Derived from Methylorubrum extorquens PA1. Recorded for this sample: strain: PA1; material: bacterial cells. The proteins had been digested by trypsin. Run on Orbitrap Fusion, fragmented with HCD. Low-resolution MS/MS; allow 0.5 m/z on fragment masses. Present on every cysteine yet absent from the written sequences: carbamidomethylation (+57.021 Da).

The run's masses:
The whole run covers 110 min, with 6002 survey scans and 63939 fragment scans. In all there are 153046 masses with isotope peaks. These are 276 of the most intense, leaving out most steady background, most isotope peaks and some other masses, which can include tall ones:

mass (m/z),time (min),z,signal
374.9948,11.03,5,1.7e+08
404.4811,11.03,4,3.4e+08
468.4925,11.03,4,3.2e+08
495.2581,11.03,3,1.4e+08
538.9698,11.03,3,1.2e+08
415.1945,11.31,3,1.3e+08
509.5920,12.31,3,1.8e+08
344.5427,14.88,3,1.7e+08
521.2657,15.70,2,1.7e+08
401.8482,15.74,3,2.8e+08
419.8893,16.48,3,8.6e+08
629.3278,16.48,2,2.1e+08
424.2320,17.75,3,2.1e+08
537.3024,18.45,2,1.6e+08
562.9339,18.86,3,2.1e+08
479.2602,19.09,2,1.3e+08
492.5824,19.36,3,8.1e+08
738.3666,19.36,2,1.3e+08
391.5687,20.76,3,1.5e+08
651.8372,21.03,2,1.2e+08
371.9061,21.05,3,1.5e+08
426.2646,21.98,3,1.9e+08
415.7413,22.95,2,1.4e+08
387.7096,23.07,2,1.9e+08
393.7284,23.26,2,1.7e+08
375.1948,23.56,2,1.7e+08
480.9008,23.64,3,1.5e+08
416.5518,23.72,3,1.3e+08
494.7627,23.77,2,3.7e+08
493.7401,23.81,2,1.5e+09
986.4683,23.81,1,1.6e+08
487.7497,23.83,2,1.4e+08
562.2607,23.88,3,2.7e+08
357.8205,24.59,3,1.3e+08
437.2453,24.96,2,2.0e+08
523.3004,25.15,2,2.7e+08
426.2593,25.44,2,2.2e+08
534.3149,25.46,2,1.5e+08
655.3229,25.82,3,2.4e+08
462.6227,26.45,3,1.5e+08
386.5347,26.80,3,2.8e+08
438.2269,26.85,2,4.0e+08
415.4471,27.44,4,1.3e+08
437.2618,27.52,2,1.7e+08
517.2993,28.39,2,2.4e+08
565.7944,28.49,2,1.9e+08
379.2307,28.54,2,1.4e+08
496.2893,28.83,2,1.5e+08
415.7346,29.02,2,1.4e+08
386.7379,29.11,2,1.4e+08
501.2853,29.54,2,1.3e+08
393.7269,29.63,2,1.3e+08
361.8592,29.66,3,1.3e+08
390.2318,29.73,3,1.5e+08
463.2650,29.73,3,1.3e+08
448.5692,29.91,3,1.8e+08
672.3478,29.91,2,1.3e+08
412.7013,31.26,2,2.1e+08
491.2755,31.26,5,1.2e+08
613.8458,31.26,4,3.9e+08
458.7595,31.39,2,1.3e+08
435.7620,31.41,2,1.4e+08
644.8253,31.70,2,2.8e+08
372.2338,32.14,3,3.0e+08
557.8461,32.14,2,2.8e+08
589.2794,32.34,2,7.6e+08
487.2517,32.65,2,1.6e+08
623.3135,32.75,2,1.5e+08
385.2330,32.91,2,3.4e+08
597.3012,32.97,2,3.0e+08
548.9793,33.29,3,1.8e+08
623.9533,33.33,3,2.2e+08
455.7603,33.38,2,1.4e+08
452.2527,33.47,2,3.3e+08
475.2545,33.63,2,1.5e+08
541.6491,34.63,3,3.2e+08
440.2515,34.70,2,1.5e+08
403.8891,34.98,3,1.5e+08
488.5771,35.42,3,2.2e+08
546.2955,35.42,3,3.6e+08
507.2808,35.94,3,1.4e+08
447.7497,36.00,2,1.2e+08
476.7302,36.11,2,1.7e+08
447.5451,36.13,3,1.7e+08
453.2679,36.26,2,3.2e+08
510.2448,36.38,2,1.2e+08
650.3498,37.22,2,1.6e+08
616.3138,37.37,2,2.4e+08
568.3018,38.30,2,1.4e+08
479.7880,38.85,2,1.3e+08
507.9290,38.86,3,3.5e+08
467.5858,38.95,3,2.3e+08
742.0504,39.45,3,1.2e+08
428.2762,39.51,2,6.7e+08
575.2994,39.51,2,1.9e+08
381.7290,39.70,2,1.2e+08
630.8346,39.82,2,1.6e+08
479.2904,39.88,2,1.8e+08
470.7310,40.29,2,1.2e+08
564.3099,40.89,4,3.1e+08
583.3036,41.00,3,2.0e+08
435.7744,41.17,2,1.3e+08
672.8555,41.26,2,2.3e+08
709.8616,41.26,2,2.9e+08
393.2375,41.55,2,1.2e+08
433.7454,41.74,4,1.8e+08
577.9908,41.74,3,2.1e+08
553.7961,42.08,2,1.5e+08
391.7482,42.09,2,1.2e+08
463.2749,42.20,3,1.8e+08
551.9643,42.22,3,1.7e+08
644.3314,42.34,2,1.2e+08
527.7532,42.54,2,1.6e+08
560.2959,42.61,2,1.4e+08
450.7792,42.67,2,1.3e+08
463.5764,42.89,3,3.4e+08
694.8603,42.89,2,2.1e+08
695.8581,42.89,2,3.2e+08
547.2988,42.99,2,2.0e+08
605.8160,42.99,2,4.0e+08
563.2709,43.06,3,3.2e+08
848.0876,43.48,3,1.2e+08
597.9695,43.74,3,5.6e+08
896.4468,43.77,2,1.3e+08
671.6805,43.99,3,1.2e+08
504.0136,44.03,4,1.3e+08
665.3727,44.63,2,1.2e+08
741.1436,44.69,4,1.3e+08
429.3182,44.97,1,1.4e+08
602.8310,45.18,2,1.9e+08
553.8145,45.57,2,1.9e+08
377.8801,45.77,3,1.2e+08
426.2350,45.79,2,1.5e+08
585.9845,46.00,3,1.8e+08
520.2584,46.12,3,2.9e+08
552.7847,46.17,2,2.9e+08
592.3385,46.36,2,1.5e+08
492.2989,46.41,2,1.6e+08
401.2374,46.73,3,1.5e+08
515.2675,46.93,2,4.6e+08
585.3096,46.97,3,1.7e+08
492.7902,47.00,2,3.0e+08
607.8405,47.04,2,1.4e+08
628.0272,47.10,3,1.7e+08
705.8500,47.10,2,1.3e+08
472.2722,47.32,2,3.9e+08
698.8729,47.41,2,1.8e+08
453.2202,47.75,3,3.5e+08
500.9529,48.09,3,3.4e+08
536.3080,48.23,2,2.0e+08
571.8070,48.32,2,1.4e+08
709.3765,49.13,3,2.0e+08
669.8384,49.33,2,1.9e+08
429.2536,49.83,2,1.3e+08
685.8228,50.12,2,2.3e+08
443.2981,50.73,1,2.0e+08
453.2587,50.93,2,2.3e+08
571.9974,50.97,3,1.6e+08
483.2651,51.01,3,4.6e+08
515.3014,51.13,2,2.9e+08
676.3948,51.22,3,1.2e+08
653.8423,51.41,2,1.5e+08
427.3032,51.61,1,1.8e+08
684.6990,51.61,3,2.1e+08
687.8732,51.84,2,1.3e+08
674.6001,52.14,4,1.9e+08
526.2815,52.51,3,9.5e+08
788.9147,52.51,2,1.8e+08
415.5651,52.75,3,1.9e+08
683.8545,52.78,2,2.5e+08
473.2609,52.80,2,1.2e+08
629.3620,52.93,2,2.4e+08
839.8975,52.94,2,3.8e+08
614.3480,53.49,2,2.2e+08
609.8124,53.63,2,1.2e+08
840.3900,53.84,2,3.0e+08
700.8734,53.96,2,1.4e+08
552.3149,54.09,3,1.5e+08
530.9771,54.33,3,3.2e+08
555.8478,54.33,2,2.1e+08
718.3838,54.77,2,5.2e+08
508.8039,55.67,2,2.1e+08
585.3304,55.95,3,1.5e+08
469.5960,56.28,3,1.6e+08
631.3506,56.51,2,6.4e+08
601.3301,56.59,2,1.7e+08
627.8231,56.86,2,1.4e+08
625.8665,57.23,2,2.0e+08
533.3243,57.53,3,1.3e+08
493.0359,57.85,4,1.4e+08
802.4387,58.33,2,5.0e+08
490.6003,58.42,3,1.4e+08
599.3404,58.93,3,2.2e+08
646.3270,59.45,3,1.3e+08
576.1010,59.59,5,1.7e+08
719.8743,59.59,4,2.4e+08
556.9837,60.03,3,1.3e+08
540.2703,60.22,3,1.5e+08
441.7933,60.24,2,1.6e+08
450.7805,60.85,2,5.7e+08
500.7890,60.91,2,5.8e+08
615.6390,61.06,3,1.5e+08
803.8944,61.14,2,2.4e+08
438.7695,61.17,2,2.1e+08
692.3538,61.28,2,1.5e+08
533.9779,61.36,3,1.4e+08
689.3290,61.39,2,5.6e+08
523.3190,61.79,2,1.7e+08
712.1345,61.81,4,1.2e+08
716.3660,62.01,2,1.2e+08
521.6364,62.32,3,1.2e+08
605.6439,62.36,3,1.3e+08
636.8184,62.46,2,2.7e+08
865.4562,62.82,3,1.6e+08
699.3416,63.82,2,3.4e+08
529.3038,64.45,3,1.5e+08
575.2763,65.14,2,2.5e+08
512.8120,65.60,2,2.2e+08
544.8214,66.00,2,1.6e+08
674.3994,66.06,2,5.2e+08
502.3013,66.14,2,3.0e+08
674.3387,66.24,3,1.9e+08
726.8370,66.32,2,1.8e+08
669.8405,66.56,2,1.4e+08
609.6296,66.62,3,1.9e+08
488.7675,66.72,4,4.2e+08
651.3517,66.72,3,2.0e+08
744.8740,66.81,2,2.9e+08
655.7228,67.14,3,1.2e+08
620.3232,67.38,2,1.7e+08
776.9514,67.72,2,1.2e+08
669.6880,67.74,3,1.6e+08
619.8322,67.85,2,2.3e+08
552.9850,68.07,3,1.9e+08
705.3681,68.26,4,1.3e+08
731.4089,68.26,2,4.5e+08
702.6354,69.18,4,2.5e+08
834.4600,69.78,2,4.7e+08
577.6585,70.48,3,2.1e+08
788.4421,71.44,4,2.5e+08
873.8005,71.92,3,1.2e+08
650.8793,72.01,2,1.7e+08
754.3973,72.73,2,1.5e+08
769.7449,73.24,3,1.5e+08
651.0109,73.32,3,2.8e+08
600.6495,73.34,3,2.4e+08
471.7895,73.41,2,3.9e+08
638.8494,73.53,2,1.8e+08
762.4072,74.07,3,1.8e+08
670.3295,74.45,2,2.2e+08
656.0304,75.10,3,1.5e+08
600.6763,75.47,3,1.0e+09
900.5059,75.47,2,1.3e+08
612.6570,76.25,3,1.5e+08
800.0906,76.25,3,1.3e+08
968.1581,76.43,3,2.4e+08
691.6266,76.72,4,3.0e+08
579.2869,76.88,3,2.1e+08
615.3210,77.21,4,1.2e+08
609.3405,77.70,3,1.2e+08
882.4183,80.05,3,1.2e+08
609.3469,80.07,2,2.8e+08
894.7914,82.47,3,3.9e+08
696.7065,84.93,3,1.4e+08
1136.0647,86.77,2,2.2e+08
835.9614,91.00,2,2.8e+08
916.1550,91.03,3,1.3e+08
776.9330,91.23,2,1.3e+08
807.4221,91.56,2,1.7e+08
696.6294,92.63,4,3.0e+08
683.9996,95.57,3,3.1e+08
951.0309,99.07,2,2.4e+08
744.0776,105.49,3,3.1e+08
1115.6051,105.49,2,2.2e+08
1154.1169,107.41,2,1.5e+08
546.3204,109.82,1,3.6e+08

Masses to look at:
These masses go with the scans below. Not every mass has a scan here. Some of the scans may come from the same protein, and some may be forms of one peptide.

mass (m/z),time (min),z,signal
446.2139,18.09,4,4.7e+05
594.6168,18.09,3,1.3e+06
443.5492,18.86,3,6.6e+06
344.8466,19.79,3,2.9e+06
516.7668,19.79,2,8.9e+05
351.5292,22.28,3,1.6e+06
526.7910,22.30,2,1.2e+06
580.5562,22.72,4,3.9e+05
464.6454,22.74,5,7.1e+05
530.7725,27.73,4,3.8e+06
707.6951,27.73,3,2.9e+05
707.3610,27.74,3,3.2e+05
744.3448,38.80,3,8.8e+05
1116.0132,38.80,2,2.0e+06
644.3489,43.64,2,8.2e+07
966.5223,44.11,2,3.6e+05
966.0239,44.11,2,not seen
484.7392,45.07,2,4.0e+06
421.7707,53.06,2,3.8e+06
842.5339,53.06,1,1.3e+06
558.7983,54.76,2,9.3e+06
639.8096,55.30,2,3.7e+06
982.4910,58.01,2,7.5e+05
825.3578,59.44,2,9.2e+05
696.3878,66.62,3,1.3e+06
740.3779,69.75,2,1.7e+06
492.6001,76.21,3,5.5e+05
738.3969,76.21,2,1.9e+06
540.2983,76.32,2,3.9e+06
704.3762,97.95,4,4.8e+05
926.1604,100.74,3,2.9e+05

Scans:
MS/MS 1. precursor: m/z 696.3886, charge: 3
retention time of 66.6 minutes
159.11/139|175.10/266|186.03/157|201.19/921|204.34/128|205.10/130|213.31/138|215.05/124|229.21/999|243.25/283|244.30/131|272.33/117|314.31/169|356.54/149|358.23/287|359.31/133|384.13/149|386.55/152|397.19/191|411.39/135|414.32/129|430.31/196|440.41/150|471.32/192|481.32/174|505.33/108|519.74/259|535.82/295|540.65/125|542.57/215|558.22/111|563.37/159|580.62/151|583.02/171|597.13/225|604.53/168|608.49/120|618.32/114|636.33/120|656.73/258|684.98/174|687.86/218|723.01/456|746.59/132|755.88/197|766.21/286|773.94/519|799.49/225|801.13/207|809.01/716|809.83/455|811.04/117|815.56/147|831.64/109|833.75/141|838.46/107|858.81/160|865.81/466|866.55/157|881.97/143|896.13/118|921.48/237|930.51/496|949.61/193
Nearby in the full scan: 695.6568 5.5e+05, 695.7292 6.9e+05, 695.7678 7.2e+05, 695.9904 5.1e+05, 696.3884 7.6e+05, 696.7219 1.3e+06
Peak identities:
m/z 175.10: y1
m/z 799.49: y7
m/z 723.01: y13^2
m/z 865.81: y16^2
m/z 930.51: y17^2
m/z 229.21: b2
m/z 358.23: b3
m/z 201.19: a2
m/z 471.32: y4 or b4
m/z 535.82: y10^2 or b10-18^2
m/z 809.01: y15^2 or b15^2
Leading candidate: DLELATFQVASIEAKPAKR
Assignment confidence: 0.99
From: DNA topoisomerase 1 (TopA, A0A2N9ANU1, Methylorubrum extorquens)

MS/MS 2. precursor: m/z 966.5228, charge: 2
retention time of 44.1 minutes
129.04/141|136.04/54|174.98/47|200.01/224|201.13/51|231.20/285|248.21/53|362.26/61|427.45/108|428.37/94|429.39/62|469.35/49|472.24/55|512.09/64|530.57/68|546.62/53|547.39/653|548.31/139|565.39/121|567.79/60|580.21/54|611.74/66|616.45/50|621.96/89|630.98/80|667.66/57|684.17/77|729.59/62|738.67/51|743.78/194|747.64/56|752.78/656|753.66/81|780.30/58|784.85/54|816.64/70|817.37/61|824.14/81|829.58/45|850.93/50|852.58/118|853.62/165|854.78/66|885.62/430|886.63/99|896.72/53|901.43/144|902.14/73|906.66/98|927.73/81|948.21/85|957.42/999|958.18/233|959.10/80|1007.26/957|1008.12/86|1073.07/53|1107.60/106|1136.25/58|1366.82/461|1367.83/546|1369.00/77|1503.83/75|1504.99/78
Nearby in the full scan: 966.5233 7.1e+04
Peak identities:
m/z 530.57: y5
m/z 853.62: y8
m/z 1366.82: y13
m/z 684.17: y13^2
m/z 1503.83: y14
m/z 752.78: y14^2
m/z 816.64: y15^2
m/z 901.43: y17^2
m/z 565.39: b5
m/z 738.67: y7-18
m/z 547.39: b5-18
m/z 957.42: parent-18^2
m/z 854.78: y8 13C
m/z 1504.99: y14 13C
Leading candidate: EVAKHPETGEPILANLGR picked at isotope +1
Assignment confidence: 0.90
From: DNA topoisomerase 1 (TopA, A0A2N9ANU1, Methylorubrum extorquens)

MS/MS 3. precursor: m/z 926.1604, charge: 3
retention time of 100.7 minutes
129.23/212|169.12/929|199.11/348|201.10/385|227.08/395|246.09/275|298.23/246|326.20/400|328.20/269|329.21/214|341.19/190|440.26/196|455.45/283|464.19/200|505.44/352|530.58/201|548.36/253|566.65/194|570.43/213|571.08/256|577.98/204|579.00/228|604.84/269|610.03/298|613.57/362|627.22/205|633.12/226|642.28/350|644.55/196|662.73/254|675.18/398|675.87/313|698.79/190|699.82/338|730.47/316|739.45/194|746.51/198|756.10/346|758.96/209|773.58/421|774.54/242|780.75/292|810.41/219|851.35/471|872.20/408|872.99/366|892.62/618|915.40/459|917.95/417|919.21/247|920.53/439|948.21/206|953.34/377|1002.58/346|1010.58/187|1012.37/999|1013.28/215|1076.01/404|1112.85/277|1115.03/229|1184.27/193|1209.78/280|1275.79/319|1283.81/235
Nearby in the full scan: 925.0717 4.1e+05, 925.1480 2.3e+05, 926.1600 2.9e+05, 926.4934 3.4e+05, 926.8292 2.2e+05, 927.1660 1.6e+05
Peak identities:
m/z 246.09: y2
m/z 773.58: y7
m/z 505.44: y9^2
m/z 698.79: y12^2
m/z 1076.01: y19^2
m/z 756.10: y20^3
m/z 1275.79: y23^2
m/z 227.08: b2
m/z 627.22: b6
m/z 953.34: b17^2
m/z 1002.58: b18^2
m/z 199.11: a2
m/z 920.53: parent-18^3
m/z 774.54: y7 13C
Leading candidate: LILATDPDREGEAISWHVIEALTAR
Assignment confidence: 0.90
From: DNA topoisomerase 1 (TopA, A0A2N9ANU1, Methylorubrum extorquens)

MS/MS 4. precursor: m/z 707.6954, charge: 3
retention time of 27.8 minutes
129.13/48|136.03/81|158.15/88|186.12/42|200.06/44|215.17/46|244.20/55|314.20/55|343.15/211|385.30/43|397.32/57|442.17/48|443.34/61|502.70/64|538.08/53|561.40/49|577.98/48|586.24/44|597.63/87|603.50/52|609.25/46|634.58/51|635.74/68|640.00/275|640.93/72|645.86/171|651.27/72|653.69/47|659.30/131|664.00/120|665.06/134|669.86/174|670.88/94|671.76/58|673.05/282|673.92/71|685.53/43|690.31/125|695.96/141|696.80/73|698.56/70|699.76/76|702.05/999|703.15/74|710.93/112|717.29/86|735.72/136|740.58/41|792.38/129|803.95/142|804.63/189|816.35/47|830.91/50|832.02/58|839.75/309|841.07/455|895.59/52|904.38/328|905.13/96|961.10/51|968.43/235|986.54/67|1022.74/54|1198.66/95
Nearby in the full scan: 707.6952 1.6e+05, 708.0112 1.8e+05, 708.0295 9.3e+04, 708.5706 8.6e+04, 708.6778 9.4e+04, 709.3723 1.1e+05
Peak identities:
m/z 244.20: y2
m/z 816.35: y7
m/z 735.72: y13^2
m/z 803.95: y14^2
m/z 839.75: y15^2
m/z 904.38: y16^2
m/z 968.43: y17^2
m/z 645.86: y17^3
m/z 186.12: b2
m/z 314.20: b3
m/z 443.34: b4
m/z 651.27: b6
m/z 804.63: b15^2
m/z 129.13: y1-18
m/z 158.15: a2
Leading candidate: NAQEAHEAVRPTDMGRLPK picked at isotope +1
Assignment confidence: 0.99
From: DNA topoisomerase 1 (TopA, A0A2N9ANU1, Methylorubrum extorquens)

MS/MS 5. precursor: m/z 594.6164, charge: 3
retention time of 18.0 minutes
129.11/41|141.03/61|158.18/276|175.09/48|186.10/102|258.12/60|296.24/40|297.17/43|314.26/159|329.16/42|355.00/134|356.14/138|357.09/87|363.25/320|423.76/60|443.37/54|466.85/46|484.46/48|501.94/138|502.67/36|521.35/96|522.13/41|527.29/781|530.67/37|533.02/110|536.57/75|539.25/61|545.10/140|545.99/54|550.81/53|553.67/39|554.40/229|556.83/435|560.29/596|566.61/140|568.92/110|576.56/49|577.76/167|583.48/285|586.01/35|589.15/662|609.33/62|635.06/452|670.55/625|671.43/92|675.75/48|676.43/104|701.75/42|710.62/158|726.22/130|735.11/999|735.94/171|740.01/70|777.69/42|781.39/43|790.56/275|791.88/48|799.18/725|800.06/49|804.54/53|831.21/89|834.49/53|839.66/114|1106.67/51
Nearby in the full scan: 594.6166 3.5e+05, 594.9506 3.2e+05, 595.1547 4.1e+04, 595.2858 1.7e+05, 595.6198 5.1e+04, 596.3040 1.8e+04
Peak identities:
m/z 175.09: y1
m/z 363.25: y3
m/z 676.43: y6
m/z 501.94: y9^2
m/z 566.61: y10^2
m/z 635.06: y11^2
m/z 670.55: y12^2
m/z 735.11: y13^2
m/z 799.18: y14^2
m/z 533.02: y14^3
m/z 556.83: y15^3
m/z 186.10: b2
m/z 314.26: b3
m/z 443.37: b4
m/z 1106.67: b10
m/z 710.62: b13^2
m/z 804.54: b15^2
m/z 296.24: b3-18
m/z 297.17: b3-17
m/z 158.18: a2 or y1-17
Leading candidate: NAQEAHEAVRPTDMGR
Assignment confidence: 0.99
From: DNA topoisomerase 1 (TopA, A0A2N9ANU1, Methylorubrum extorquens)

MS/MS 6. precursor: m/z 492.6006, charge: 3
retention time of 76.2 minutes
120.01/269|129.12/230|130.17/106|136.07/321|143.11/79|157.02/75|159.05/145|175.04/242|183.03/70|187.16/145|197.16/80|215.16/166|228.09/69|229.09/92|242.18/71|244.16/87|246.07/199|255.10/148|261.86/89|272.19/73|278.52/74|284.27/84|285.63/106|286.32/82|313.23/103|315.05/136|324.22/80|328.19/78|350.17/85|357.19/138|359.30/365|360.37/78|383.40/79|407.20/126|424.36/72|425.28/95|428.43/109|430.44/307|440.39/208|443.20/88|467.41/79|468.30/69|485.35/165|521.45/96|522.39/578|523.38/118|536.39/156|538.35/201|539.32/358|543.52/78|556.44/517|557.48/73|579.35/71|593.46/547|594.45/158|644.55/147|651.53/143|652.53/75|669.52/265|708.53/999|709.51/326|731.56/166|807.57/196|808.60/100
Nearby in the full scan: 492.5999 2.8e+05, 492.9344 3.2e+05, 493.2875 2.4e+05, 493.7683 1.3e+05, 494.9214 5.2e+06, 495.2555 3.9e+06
Peak identities:
m/z 175.04: y1
m/z 246.07: y2
m/z 359.30: y3
m/z 522.39: y4
m/z 261.86: y4^2
m/z 593.46: y5
m/z 708.53: y6
m/z 807.57: y7
m/z 242.18: b2
m/z 357.19: b3
m/z 485.35: b4
m/z 556.44: b5
m/z 669.52: b6
m/z 467.41: b4-18
m/z 538.35: b5-18
m/z 539.32: b5-17
m/z 651.53: b12^2 or b6-18
m/z 136.07: imm. Y
m/z 360.37: y3 13C
m/z 523.38: y4 13C
m/z 557.48: b5 13C
m/z 594.45: y5 13C
m/z 709.51: y6 13C
m/z 808.60: y7 13C
Leading candidate: QIDQALVDAYLAR
Assignment confidence: 0.99
From: DNA topoisomerase 1 (TopA, A0A2N9ANU1, Methylorubrum extorquens)

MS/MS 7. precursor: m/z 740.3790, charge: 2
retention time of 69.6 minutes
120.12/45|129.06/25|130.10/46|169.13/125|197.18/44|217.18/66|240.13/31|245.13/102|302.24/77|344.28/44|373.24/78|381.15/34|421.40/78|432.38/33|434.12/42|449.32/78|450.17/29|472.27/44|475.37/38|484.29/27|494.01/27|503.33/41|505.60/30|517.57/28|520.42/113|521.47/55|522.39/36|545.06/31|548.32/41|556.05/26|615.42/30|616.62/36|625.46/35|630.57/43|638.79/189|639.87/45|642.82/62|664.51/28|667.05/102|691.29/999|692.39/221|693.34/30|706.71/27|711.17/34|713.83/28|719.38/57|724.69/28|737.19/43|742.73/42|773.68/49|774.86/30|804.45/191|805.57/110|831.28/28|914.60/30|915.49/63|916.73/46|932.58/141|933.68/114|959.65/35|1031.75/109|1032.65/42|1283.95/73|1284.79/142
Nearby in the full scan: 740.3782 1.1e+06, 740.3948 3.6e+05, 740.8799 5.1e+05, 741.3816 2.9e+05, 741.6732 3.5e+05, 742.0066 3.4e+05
Peak identities:
m/z 691.29: y7
m/z 804.45: y8
m/z 932.58: y9
m/z 1031.75: y10
m/z 638.79: y12^2
m/z 667.05: y13^2
m/z 302.24: b3
m/z 449.32: b4
m/z 548.32: b5
m/z 130.10: y1-17
m/z 914.60: y9-18
m/z 915.49: y9-17
m/z 421.40: a4
m/z 520.42: a5
m/z 450.17: b4 13C
m/z 692.39: y7 13C
m/z 805.57: y8 13C
m/z 1032.65: y10 13C
Leading candidate: FGPFVQLGEASAEK
Assignment confidence: 0.99
From: DNA topoisomerase 1 (TopA, A0A2N9ANU1, Methylorubrum extorquens)

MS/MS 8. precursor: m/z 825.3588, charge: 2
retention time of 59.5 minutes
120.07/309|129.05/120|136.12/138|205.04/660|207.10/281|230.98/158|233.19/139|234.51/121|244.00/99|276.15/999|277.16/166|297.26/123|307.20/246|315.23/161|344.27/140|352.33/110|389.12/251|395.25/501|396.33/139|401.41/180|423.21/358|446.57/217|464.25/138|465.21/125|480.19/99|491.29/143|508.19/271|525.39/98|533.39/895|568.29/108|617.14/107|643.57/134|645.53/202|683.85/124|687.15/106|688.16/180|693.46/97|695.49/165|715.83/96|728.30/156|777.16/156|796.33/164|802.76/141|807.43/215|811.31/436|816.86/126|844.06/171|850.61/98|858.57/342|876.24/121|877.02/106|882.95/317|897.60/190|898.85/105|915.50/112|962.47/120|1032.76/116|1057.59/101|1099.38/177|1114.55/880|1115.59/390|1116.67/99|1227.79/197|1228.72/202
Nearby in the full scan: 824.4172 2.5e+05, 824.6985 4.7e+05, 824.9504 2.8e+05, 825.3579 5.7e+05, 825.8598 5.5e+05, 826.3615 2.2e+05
Peak identities:
m/z 307.20: y2
m/z 533.39: y4
m/z 897.60: y7
m/z 1057.59: y8
m/z 1114.55: y9
m/z 1227.79: y10
m/z 688.16: y11^2
m/z 205.04: b2
m/z 276.15: b3
m/z 423.21: b4
m/z 395.25: a4
m/z 136.12: imm. Y
m/z 1115.59: y9 13C
Leading candidate: FGAFIGCSNYPECK
Assignment confidence: 0.99
From: DNA topoisomerase 1 (TopA, A0A2N9ANU1, Methylorubrum extorquens)

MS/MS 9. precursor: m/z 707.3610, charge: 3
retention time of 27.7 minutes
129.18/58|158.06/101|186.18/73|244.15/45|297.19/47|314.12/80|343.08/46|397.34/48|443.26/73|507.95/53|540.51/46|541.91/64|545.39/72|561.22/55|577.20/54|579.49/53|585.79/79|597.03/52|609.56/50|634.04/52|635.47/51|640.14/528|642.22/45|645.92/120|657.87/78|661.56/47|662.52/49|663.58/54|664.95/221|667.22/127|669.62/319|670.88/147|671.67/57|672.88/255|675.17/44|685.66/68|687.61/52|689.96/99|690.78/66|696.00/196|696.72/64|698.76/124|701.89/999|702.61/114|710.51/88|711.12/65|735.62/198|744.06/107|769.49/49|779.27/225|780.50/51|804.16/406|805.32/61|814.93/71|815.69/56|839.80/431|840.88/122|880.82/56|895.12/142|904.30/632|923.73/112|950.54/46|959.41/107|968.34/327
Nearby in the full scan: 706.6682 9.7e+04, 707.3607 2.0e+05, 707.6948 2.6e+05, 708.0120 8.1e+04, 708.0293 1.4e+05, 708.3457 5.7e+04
Compared with scan 5, this peptide measures about 338.23 Da heavier. Recurring here: scan 5's b2, b3, b4 and b13^2. Shifted by that mass, divided by the ion's charge: scan 5's y9^2 to 670.88 (y12^2 here), y10^2 to 735.62 (y13^2 here), y11^2 to 804.16 (y14^2 here), y12^2 to 839.80 (y15^2 here), y13^2 to 904.30 (y16^2 here).
Peak identities:
m/z 244.15: y2
m/z 507.95: y9^2
m/z 585.79: y10^2
m/z 635.47: y11^2
m/z 670.88: y12^2
m/z 735.62: y13^2
m/z 804.16: y14^2
m/z 839.80: y15^2
m/z 904.30: y16^2
m/z 968.34: y17^2
m/z 645.92: y17^3
m/z 669.62: y18^3
m/z 186.18: b2
m/z 314.12: b3
m/z 443.26: b4
m/z 950.54: b9
m/z 710.51: b13^2
m/z 129.18: y1-18
m/z 895.12: y16-18^2
m/z 297.19: b3-17
m/z 158.06: a2
Leading candidate: NAQEAHEAVRPTDMGRLPK
Assignment confidence: 0.99
From: DNA topoisomerase 1 (TopA, A0A2N9ANU1, Methylorubrum extorquens)

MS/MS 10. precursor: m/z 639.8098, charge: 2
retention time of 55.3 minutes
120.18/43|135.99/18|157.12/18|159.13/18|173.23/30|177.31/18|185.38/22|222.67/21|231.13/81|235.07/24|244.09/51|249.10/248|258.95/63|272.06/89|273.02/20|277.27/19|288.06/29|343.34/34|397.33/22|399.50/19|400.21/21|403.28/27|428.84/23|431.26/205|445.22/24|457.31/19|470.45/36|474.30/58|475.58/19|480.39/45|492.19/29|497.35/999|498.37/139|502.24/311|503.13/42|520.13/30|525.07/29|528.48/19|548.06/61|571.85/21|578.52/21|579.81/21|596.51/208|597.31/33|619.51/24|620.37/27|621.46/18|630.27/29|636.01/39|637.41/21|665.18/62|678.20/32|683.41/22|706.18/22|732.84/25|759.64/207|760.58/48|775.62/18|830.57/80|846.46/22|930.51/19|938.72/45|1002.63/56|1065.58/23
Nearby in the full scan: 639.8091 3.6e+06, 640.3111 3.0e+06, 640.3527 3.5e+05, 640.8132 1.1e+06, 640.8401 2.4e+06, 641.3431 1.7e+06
Peak identities:
m/z 343.34: y3
m/z 400.21: y4
m/z 497.35: y5
m/z 596.51: y6
m/z 759.64: y7
m/z 830.57: y8
m/z 1002.63: y10
m/z 277.27: b2
m/z 683.41: b6
m/z 480.39: y5-17
m/z 431.26: b4-18
m/z 249.10: a2
m/z 502.24: b5-18 or y10^2
m/z 120.18: imm. F
m/z 498.37: y5 13C
m/z 597.31: y6 13C
m/z 760.58: y7 13C
Leading candidate: EFGDAYVPGAPR
Assignment confidence: 0.99
From: DNA topoisomerase 1 (TopA, A0A2N9ANU1, Methylorubrum extorquens)

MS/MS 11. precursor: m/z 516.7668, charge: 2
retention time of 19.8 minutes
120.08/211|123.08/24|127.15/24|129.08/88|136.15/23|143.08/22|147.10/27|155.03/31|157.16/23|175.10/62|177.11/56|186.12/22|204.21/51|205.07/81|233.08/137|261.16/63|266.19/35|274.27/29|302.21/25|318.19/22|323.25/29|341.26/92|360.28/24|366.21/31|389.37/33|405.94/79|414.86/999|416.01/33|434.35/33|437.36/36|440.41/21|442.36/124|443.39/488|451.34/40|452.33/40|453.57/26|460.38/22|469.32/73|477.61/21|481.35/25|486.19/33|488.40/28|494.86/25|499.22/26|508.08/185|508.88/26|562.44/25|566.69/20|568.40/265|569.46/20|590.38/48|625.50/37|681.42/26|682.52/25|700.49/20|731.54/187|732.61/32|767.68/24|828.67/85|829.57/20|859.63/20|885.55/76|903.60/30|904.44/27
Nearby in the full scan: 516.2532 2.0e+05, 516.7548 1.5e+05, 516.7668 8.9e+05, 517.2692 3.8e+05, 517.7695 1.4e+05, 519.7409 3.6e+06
Peak identities:
m/z 147.10: y1
m/z 204.21: y2
m/z 341.26: y3
m/z 469.32: y4
m/z 568.40: y5
m/z 731.54: y6
m/z 828.67: y7
m/z 414.86: y7^2
m/z 885.55: y8
m/z 443.39: y8^2
m/z 205.07: b2
m/z 302.21: b3
m/z 129.08: y1-18
m/z 323.25: y3-18
m/z 451.34: y4-18
m/z 177.11: a2
m/z 274.27: a3
m/z 508.08: parent-18^2
m/z 136.15: imm. Y
m/z 569.46: y5 13C
m/z 732.61: y6 13C
Leading candidate: FGPYVQHGK
Assignment confidence: 0.99
From: DNA topoisomerase 1 (TopA, A0A2N9ANU1, Methylorubrum extorquens)

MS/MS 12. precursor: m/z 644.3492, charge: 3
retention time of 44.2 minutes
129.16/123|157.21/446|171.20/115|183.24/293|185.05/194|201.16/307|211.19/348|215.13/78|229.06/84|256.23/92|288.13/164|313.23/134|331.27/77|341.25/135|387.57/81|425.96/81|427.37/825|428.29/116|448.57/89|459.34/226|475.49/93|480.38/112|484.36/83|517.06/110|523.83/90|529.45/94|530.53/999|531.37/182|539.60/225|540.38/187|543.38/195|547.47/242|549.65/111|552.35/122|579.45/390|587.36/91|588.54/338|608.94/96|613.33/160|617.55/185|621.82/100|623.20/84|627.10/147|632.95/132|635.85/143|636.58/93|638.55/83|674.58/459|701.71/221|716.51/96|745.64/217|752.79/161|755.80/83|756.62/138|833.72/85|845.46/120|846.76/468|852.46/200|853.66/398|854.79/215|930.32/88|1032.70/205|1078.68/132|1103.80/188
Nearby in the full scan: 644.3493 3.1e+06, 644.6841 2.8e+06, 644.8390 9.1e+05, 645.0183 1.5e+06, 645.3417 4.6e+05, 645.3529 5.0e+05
Peak identities:
m/z 459.34: y4
m/z 530.53: y5
m/z 756.62: y7
m/z 853.66: y8
m/z 427.37: y8^2
m/z 752.79: y14^2
m/z 852.46: y16^2
m/z 229.06: b2
m/z 475.49: b9^2
m/z 1078.68: b10
m/z 588.54: b11^2
m/z 701.71: b13^2
m/z 157.21: y1-18
m/z 211.19: b2-18
m/z 547.47: b5-18
m/z 579.45: b11-18^2
m/z 201.16: a2
m/z 638.55: parent-18^3
m/z 531.37: y5 13C
m/z 854.79: y8 13C
Leading candidate: EVAKHPETGEPILANLGR
Assignment confidence: 0.90
From: DNA topoisomerase 1 (TopA, A0A2N9ANU1, Methylorubrum extorquens)

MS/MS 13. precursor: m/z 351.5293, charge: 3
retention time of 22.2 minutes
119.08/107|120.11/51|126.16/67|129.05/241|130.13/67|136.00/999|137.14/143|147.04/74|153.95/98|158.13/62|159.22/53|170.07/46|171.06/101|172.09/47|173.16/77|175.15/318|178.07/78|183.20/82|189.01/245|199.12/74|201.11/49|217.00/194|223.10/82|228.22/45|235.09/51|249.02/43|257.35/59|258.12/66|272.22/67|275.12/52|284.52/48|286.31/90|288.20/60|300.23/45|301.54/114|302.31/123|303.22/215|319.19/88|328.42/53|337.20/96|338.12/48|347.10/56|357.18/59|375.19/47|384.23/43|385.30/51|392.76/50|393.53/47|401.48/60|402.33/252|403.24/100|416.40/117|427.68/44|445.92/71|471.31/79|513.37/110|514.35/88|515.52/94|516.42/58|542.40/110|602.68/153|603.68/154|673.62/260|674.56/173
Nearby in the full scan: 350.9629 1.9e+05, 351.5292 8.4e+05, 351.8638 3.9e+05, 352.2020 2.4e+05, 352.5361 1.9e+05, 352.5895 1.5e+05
Peak identities:
m/z 175.15: y1
m/z 303.22: y2
m/z 402.33: y3
m/z 515.52: y4
m/z 673.62: y6
m/z 337.20: y6^2
m/z 286.31: y2-17
m/z 223.10: a2
m/z 136.00: imm. Y
Leading candidate: YSEASLVKR
Assignment confidence: 0.99
From: DNA topoisomerase 1 (TopA, A0A2N9ANU1, Methylorubrum extorquens)

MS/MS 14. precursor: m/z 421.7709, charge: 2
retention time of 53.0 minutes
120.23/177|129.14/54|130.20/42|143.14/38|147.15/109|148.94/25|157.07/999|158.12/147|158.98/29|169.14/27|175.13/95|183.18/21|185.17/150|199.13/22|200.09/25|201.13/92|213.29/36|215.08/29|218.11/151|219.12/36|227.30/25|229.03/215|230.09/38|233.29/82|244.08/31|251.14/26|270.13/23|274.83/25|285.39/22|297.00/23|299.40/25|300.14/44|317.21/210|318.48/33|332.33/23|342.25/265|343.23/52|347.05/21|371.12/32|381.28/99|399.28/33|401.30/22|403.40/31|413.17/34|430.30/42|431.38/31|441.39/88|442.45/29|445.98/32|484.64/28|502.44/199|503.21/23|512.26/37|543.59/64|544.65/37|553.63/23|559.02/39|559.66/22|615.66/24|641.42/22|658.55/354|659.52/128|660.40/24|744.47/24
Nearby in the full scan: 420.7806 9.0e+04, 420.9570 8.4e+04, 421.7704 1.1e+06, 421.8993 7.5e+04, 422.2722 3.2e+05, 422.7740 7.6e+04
Peak identities:
m/z 147.15: y1
m/z 218.11: y2
m/z 317.21: y3
m/z 430.30: y4
m/z 658.55: y6
m/z 185.17: b2
m/z 300.14: b3
m/z 129.14: y1-18
m/z 201.13: y2-17
m/z 641.42: y6-17
m/z 157.07: a2
m/z 659.52: y6 13C
Leading candidate: AIDLIVAK
Assignment confidence: 0.99
From: DNA topoisomerase 1 (TopA, A0A2N9ANU1, Methylorubrum extorquens)

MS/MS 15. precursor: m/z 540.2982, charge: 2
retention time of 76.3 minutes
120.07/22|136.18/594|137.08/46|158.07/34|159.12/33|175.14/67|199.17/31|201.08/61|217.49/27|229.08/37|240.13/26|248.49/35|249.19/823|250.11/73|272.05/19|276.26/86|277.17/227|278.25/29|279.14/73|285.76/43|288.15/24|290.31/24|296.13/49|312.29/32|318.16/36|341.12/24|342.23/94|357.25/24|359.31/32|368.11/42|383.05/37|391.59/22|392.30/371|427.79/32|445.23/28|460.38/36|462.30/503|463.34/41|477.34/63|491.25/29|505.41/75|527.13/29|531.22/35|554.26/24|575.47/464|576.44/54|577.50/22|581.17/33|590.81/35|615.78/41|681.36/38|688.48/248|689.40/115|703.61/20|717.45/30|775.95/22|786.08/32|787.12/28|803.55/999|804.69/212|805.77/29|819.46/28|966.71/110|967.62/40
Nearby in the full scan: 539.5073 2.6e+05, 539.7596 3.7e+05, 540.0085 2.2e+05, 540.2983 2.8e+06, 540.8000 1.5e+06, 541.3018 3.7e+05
Peak identities:
m/z 175.14: y1
m/z 276.26: y2
m/z 462.30: y3
m/z 575.47: y4
m/z 688.48: y5
m/z 803.55: y6
m/z 966.71: y7
m/z 277.17: b2
m/z 392.30: b3
m/z 505.41: b4
m/z 249.19: a2
m/z 477.34: a4
m/z 136.18: imm. Y
m/z 463.34: y3 13C
m/z 576.44: y4 13C
m/z 689.40: y5 13C
m/z 804.69: y6 13C
m/z 967.62: y7 13C
Leading candidate: LYDLIWTR
Assignment confidence: 0.99
From: DNA topoisomerase 1 (TopA, A0A2N9ANU1, Methylorubrum extorquens)

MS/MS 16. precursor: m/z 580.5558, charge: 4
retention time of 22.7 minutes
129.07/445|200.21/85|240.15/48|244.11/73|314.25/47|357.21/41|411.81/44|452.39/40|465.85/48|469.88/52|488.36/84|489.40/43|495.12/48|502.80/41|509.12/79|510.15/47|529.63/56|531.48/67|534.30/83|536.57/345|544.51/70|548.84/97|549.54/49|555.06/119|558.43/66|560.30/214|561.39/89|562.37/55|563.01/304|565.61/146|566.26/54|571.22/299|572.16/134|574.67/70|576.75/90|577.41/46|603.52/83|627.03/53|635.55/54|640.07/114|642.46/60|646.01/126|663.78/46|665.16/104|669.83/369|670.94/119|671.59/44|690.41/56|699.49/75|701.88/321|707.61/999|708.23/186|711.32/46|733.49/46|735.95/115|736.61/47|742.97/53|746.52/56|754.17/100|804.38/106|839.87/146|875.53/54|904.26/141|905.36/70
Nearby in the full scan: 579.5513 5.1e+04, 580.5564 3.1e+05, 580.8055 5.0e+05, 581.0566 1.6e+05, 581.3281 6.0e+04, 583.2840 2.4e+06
Compared with scan 9, this peptide measures about 199.13 Da heavier. The peaks in common include scan 9's y2, y11^2, y14^2, y15^2, y17^3 and y18^3. Moved by the same mass: scan 9's b4 to 642.46 (b6 here).
Peak identities:
m/z 244.11: y2
m/z 635.55: y11^2
m/z 804.38: y14^2
m/z 536.57: y14^3
m/z 839.87: y15^2
m/z 560.30: y15^3
m/z 646.01: y17^3
m/z 669.83: y18^3
m/z 707.61: y19^3
m/z 200.21: b2
m/z 314.25: b3
m/z 642.46: b6
m/z 701.88: b13^2
m/z 875.53: b16^2
m/z 129.07: y1-18
m/z 904.26: y16^2 or b17^2
Leading candidate: AKNAQEAHEAVRPTDMGRLPK
Assignment confidence: 0.99
From: DNA topoisomerase 1 (TopA, A0A2N9ANU1, Methylorubrum extorquens)

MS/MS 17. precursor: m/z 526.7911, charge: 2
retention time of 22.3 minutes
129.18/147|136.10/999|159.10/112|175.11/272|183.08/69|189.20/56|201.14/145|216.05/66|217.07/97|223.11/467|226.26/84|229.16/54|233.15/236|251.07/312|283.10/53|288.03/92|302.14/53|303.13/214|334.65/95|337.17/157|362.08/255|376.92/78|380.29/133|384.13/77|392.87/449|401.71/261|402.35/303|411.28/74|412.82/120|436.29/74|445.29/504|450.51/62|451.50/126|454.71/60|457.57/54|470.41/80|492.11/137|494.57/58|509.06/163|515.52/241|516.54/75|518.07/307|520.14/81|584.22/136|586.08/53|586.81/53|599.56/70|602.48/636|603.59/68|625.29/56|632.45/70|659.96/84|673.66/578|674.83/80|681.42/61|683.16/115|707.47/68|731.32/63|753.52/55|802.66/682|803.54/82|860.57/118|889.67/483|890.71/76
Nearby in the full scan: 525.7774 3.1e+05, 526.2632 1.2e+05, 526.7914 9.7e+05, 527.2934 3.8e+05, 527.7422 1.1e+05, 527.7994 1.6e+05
The same neutral mass as scan 13, at another charge and at about the same time. Recurring here: scan 13's y1, y2, y3, y4 and y6.
Peak identities:
m/z 175.11: y1
m/z 303.13: y2
m/z 402.35: y3
m/z 515.52: y4
m/z 602.48: y5
m/z 673.66: y6
m/z 802.66: y7
m/z 889.67: y8
m/z 445.29: y8^2
m/z 251.07: b2
m/z 380.29: b3
m/z 451.50: b4
m/z 233.15: b2-18
m/z 362.08: b3-18
m/z 860.57: b8-18
m/z 223.11: a2
m/z 518.07: parent-18^2
m/z 516.54: y4 13C
m/z 603.59: y5 13C
m/z 674.83: y6 13C
m/z 803.54: y7 13C
m/z 890.71: y8 13C
Leading candidate: YSEASLVKR
Assignment confidence: 0.99
From: DNA topoisomerase 1 (TopA, A0A2N9ANU1, Methylorubrum extorquens)

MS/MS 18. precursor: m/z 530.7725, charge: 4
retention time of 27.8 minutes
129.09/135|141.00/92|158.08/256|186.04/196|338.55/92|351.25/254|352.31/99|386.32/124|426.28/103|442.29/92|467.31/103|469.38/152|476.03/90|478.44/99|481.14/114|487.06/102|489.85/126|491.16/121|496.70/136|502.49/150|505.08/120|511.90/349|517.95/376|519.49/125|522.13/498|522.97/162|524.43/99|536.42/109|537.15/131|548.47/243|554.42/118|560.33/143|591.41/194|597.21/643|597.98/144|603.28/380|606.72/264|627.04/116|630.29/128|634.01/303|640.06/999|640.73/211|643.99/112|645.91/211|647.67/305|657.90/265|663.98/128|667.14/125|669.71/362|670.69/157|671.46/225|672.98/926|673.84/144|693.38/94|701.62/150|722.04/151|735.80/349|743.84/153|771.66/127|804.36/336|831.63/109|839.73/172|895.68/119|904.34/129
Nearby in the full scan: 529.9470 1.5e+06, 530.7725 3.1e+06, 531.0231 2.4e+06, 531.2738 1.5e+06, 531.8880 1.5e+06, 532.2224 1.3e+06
Same neutral mass as scan 9, at another charge and at about the same time. Shared peaks include that scan's b2, y13^2, y15^2, y16^2 and y18^3.
Peak identities:
m/z 735.80: y13^2
m/z 839.73: y15^2
m/z 904.34: y16^2
m/z 603.28: y16^3
m/z 669.71: y18^3
m/z 186.04: b2
m/z 476.03: b9^2
m/z 517.95: b14^3
m/z 129.09: y1-18
m/z 158.08: a2
m/z 426.28: b8^2 or b4-17
m/z 804.36: b15^2 or y14^2
Leading candidate: NAQEAHEAVRPTDMGRLPK
Assignment confidence: 0.99
From: DNA topoisomerase 1 (TopA, A0A2N9ANU1, Methylorubrum extorquens)

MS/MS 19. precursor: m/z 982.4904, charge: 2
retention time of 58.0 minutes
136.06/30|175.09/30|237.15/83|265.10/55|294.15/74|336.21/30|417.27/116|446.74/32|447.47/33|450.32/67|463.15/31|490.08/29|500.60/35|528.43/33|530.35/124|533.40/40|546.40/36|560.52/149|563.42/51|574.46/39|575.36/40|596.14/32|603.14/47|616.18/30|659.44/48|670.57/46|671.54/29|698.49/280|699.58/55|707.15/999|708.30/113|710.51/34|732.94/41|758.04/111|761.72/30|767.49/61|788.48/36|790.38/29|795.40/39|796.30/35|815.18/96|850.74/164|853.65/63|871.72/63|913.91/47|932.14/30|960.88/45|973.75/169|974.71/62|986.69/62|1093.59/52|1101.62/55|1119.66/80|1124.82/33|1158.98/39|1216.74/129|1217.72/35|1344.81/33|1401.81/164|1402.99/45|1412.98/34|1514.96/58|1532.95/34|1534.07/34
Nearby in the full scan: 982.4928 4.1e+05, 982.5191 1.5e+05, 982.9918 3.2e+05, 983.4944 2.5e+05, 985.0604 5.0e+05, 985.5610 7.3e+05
Peak identities:
m/z 175.09: y1
m/z 417.27: y4
m/z 530.35: y5
m/z 659.44: y6
m/z 871.72: y8
m/z 986.69: y9
m/z 1101.62: y10
m/z 1216.74: y11
m/z 1344.81: y12
m/z 1401.81: y13
m/z 1514.96: y14
m/z 758.04: y14^2
m/z 815.18: y15^2
m/z 850.74: y16^2
m/z 932.14: y17^2
m/z 265.10: b2
m/z 336.21: b3
m/z 450.32: b4
m/z 563.42: b5
m/z 1093.59: b10
m/z 853.65: y8-18
m/z 546.40: b5-17
m/z 237.15: a2
m/z 973.75: parent-18^2
m/z 136.06: imm. Y
m/z 1217.72: y11 13C
m/z 1402.99: y13 13C
Leading candidate: TYANLGKDDDVLEIGANR
Assignment confidence: 0.99
From: DNA topoisomerase 1 (TopA, A0A2N9ANU1, Methylorubrum extorquens)

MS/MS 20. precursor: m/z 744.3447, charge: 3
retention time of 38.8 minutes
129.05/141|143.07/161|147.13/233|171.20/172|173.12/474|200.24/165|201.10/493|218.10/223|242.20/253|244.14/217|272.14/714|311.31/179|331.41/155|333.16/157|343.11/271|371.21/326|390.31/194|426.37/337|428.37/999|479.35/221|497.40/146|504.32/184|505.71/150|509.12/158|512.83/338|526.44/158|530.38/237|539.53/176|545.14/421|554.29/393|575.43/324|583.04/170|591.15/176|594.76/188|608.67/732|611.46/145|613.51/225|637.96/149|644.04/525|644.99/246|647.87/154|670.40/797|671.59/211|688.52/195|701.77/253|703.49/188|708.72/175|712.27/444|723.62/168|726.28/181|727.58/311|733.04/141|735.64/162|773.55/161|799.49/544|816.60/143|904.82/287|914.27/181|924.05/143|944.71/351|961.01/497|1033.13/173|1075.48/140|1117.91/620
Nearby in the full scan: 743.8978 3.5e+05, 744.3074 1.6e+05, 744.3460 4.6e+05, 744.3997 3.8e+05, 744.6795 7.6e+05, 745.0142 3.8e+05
Peak identities:
m/z 331.41: y3
m/z 428.37: y4
m/z 613.51: y6
m/z 670.40: y7
m/z 799.49: y8
m/z 479.35: y10^2
m/z 608.67: y13^2
m/z 701.77: y15^2
m/z 242.20: b2
m/z 594.76: b13^2
m/z 311.31: b3-18
m/z 671.59: y7 13C
Leading candidate: QLSASGVEGEGDGSSAEGGQPGVR
Assignment confidence: 0.90
From: DNA topoisomerase 1 (TopA, A0A2N9ANU1, Methylorubrum extorquens)

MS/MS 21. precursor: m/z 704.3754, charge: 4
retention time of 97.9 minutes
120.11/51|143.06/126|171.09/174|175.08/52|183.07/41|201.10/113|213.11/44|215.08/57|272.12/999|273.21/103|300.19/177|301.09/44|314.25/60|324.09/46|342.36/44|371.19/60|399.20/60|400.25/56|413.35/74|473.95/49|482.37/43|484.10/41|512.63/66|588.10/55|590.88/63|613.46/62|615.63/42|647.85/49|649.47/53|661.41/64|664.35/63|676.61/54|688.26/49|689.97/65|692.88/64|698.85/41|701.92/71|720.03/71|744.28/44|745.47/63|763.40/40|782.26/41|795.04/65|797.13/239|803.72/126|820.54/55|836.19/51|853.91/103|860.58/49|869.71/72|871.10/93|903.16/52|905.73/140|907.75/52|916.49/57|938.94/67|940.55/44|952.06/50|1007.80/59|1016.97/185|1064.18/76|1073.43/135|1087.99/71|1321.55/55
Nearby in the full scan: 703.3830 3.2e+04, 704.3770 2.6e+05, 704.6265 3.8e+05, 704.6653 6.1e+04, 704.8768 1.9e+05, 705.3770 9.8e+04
Peak identities:
m/z 175.08: y1
m/z 797.13: y15^2
m/z 853.91: y16^2
m/z 905.73: y26^3
m/z 171.09: b2
m/z 300.19: b3
m/z 399.20: b4
m/z 143.06: a2
m/z 272.12: y2 or a3
m/z 120.11: imm. F
Leading candidate: VAEVLEALNGLLGPHIFPEKADGGDPR
Assignment confidence: 0.99
From: DNA topoisomerase 1 (TopA, A0A2N9ANU1, Methylorubrum extorquens)

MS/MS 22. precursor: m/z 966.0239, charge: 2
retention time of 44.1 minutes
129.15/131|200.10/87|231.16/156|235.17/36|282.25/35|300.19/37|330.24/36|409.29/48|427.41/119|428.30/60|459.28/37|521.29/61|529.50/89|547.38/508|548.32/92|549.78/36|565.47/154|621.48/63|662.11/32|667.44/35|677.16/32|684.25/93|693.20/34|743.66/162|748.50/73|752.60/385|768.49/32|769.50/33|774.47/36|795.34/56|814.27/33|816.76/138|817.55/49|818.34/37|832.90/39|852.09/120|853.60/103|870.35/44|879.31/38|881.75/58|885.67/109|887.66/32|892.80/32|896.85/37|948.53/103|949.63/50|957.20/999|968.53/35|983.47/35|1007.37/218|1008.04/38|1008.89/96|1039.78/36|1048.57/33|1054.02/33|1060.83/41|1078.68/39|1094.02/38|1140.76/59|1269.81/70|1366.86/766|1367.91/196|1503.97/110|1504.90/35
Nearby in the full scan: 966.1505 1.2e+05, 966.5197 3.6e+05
Same neutral mass as scan 12, in a different charge state and at about the same time. The peaks in common include scan 12's b10, y4, y8, y14^2 and y16^2.
Peak identities:
m/z 459.28: y4
m/z 853.60: y8
m/z 1039.78: y10
m/z 1140.76: y11
m/z 1269.81: y12
m/z 1366.86: y13
m/z 684.25: y13^2
m/z 1503.97: y14
m/z 752.60: y14^2
m/z 816.76: y15^2
m/z 852.09: y16^2
m/z 300.19: b3
m/z 565.47: b5
m/z 949.63: b9
m/z 1078.68: b10
m/z 743.66: y14-18^2
m/z 282.25: b3-18
m/z 547.38: b5-18
m/z 774.47: b7-17
m/z 957.20: parent-18^2
m/z 1367.91: y13 13C
m/z 1504.90: y14 13C
Leading candidate: EVAKHPETGEPILANLGR
Assignment confidence: 0.99
From: DNA topoisomerase 1 (TopA, A0A2N9ANU1, Methylorubrum extorquens)

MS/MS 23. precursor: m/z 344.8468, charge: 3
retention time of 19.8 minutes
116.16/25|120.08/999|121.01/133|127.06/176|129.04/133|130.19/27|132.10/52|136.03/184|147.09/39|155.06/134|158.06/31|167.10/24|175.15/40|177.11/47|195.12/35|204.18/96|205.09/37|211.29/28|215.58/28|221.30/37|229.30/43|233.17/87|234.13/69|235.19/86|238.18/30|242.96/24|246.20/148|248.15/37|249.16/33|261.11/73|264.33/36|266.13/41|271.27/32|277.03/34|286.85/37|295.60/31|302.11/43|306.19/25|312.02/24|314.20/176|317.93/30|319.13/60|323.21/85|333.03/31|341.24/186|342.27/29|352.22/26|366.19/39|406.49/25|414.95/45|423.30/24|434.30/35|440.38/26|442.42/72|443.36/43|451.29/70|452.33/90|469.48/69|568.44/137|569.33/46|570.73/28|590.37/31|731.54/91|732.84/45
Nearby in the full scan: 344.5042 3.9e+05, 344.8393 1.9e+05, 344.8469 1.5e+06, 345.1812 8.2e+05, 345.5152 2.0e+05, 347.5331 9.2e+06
The same neutral mass as scan 11, at another charge and at about the same time. Shared peaks include scan 11's y2, y3, y5 and y6.
Peak identities:
m/z 204.18: y2
m/z 341.24: y3
m/z 235.19: y4^2
m/z 568.44: y5
m/z 731.54: y6
m/z 233.17: b4^2
m/z 323.21: y3-18
m/z 452.33: y4-17
m/z 120.08: imm. F
m/z 136.03: imm. Y
m/z 569.33: y5 13C
Leading candidate: FGPYVQHGK
Assignment confidence: 0.99
From: DNA topoisomerase 1 (TopA, A0A2N9ANU1, Methylorubrum extorquens)

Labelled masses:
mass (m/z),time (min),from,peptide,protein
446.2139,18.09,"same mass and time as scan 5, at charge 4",NAQEAHEAVRPTDMGR,TopA
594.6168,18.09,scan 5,NAQEAHEAVRPTDMGR,TopA
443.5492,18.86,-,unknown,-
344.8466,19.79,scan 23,FGPYVQHGK,TopA
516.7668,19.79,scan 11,FGPYVQHGK,TopA
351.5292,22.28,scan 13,YSEASLVKR,TopA
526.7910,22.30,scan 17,YSEASLVKR,TopA
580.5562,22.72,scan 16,AKNAQEAHEAVRPTDMGRLPK,TopA
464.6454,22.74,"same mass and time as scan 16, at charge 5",AKNAQEAHEAVRPTDMGRLPK,TopA
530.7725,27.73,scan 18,NAQEAHEAVRPTDMGRLPK,TopA
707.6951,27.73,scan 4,NAQEAHEAVRPTDMGRLPK picked at isotope +1,TopA
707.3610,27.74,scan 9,NAQEAHEAVRPTDMGRLPK,TopA
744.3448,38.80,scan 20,QLSASGVEGEGDGSSAEGGQPGVR,TopA
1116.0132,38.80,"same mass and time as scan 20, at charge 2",QLSASGVEGEGDGSSAEGGQPGVR,TopA
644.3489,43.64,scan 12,EVAKHPETGEPILANLGR,TopA
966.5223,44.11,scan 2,EVAKHPETGEPILANLGR picked at isotope +1,TopA
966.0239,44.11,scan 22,EVAKHPETGEPILANLGR,TopA
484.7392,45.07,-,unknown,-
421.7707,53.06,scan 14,AIDLIVAK,TopA
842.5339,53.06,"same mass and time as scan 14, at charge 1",AIDLIVAK,TopA
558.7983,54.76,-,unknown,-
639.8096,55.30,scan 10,EFGDAYVPGAPR,TopA
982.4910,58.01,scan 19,TYANLGKDDDVLEIGANR,TopA
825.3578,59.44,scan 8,FGAFIGCSNYPECK,TopA
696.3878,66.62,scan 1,DLELATFQVASIEAKPAKR,TopA
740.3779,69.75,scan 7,FGPFVQLGEASAEK,TopA
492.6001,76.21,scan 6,QIDQALVDAYLAR,TopA
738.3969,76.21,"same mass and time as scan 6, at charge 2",QIDQALVDAYLAR,TopA
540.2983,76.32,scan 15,LYDLIWTR,TopA
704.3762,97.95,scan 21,VAEVLEALNGLLGPHIFPEKADGGDPR,TopA
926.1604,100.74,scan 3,LILATDPDREGEAISWHVIEALTAR,TopA

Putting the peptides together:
- Scans 1, 2, 3, 4, 5, 6, 7, 8, 9, 10, 11, 12, 13, 14, 15, 16, 17, 18, 19, 20, 21, 22 and 23: 17 peptides of DNA topoisomerase 1 (TopA, A0A2N9ANU1, Methylorubrum extorquens). These scans cover residues 75-99, 129-141, 236-254, 326-337, 343-363, 376-383, 470-478, 576-602, 619-632, 636-659, 678-691 and 724-776 of its 910 residues.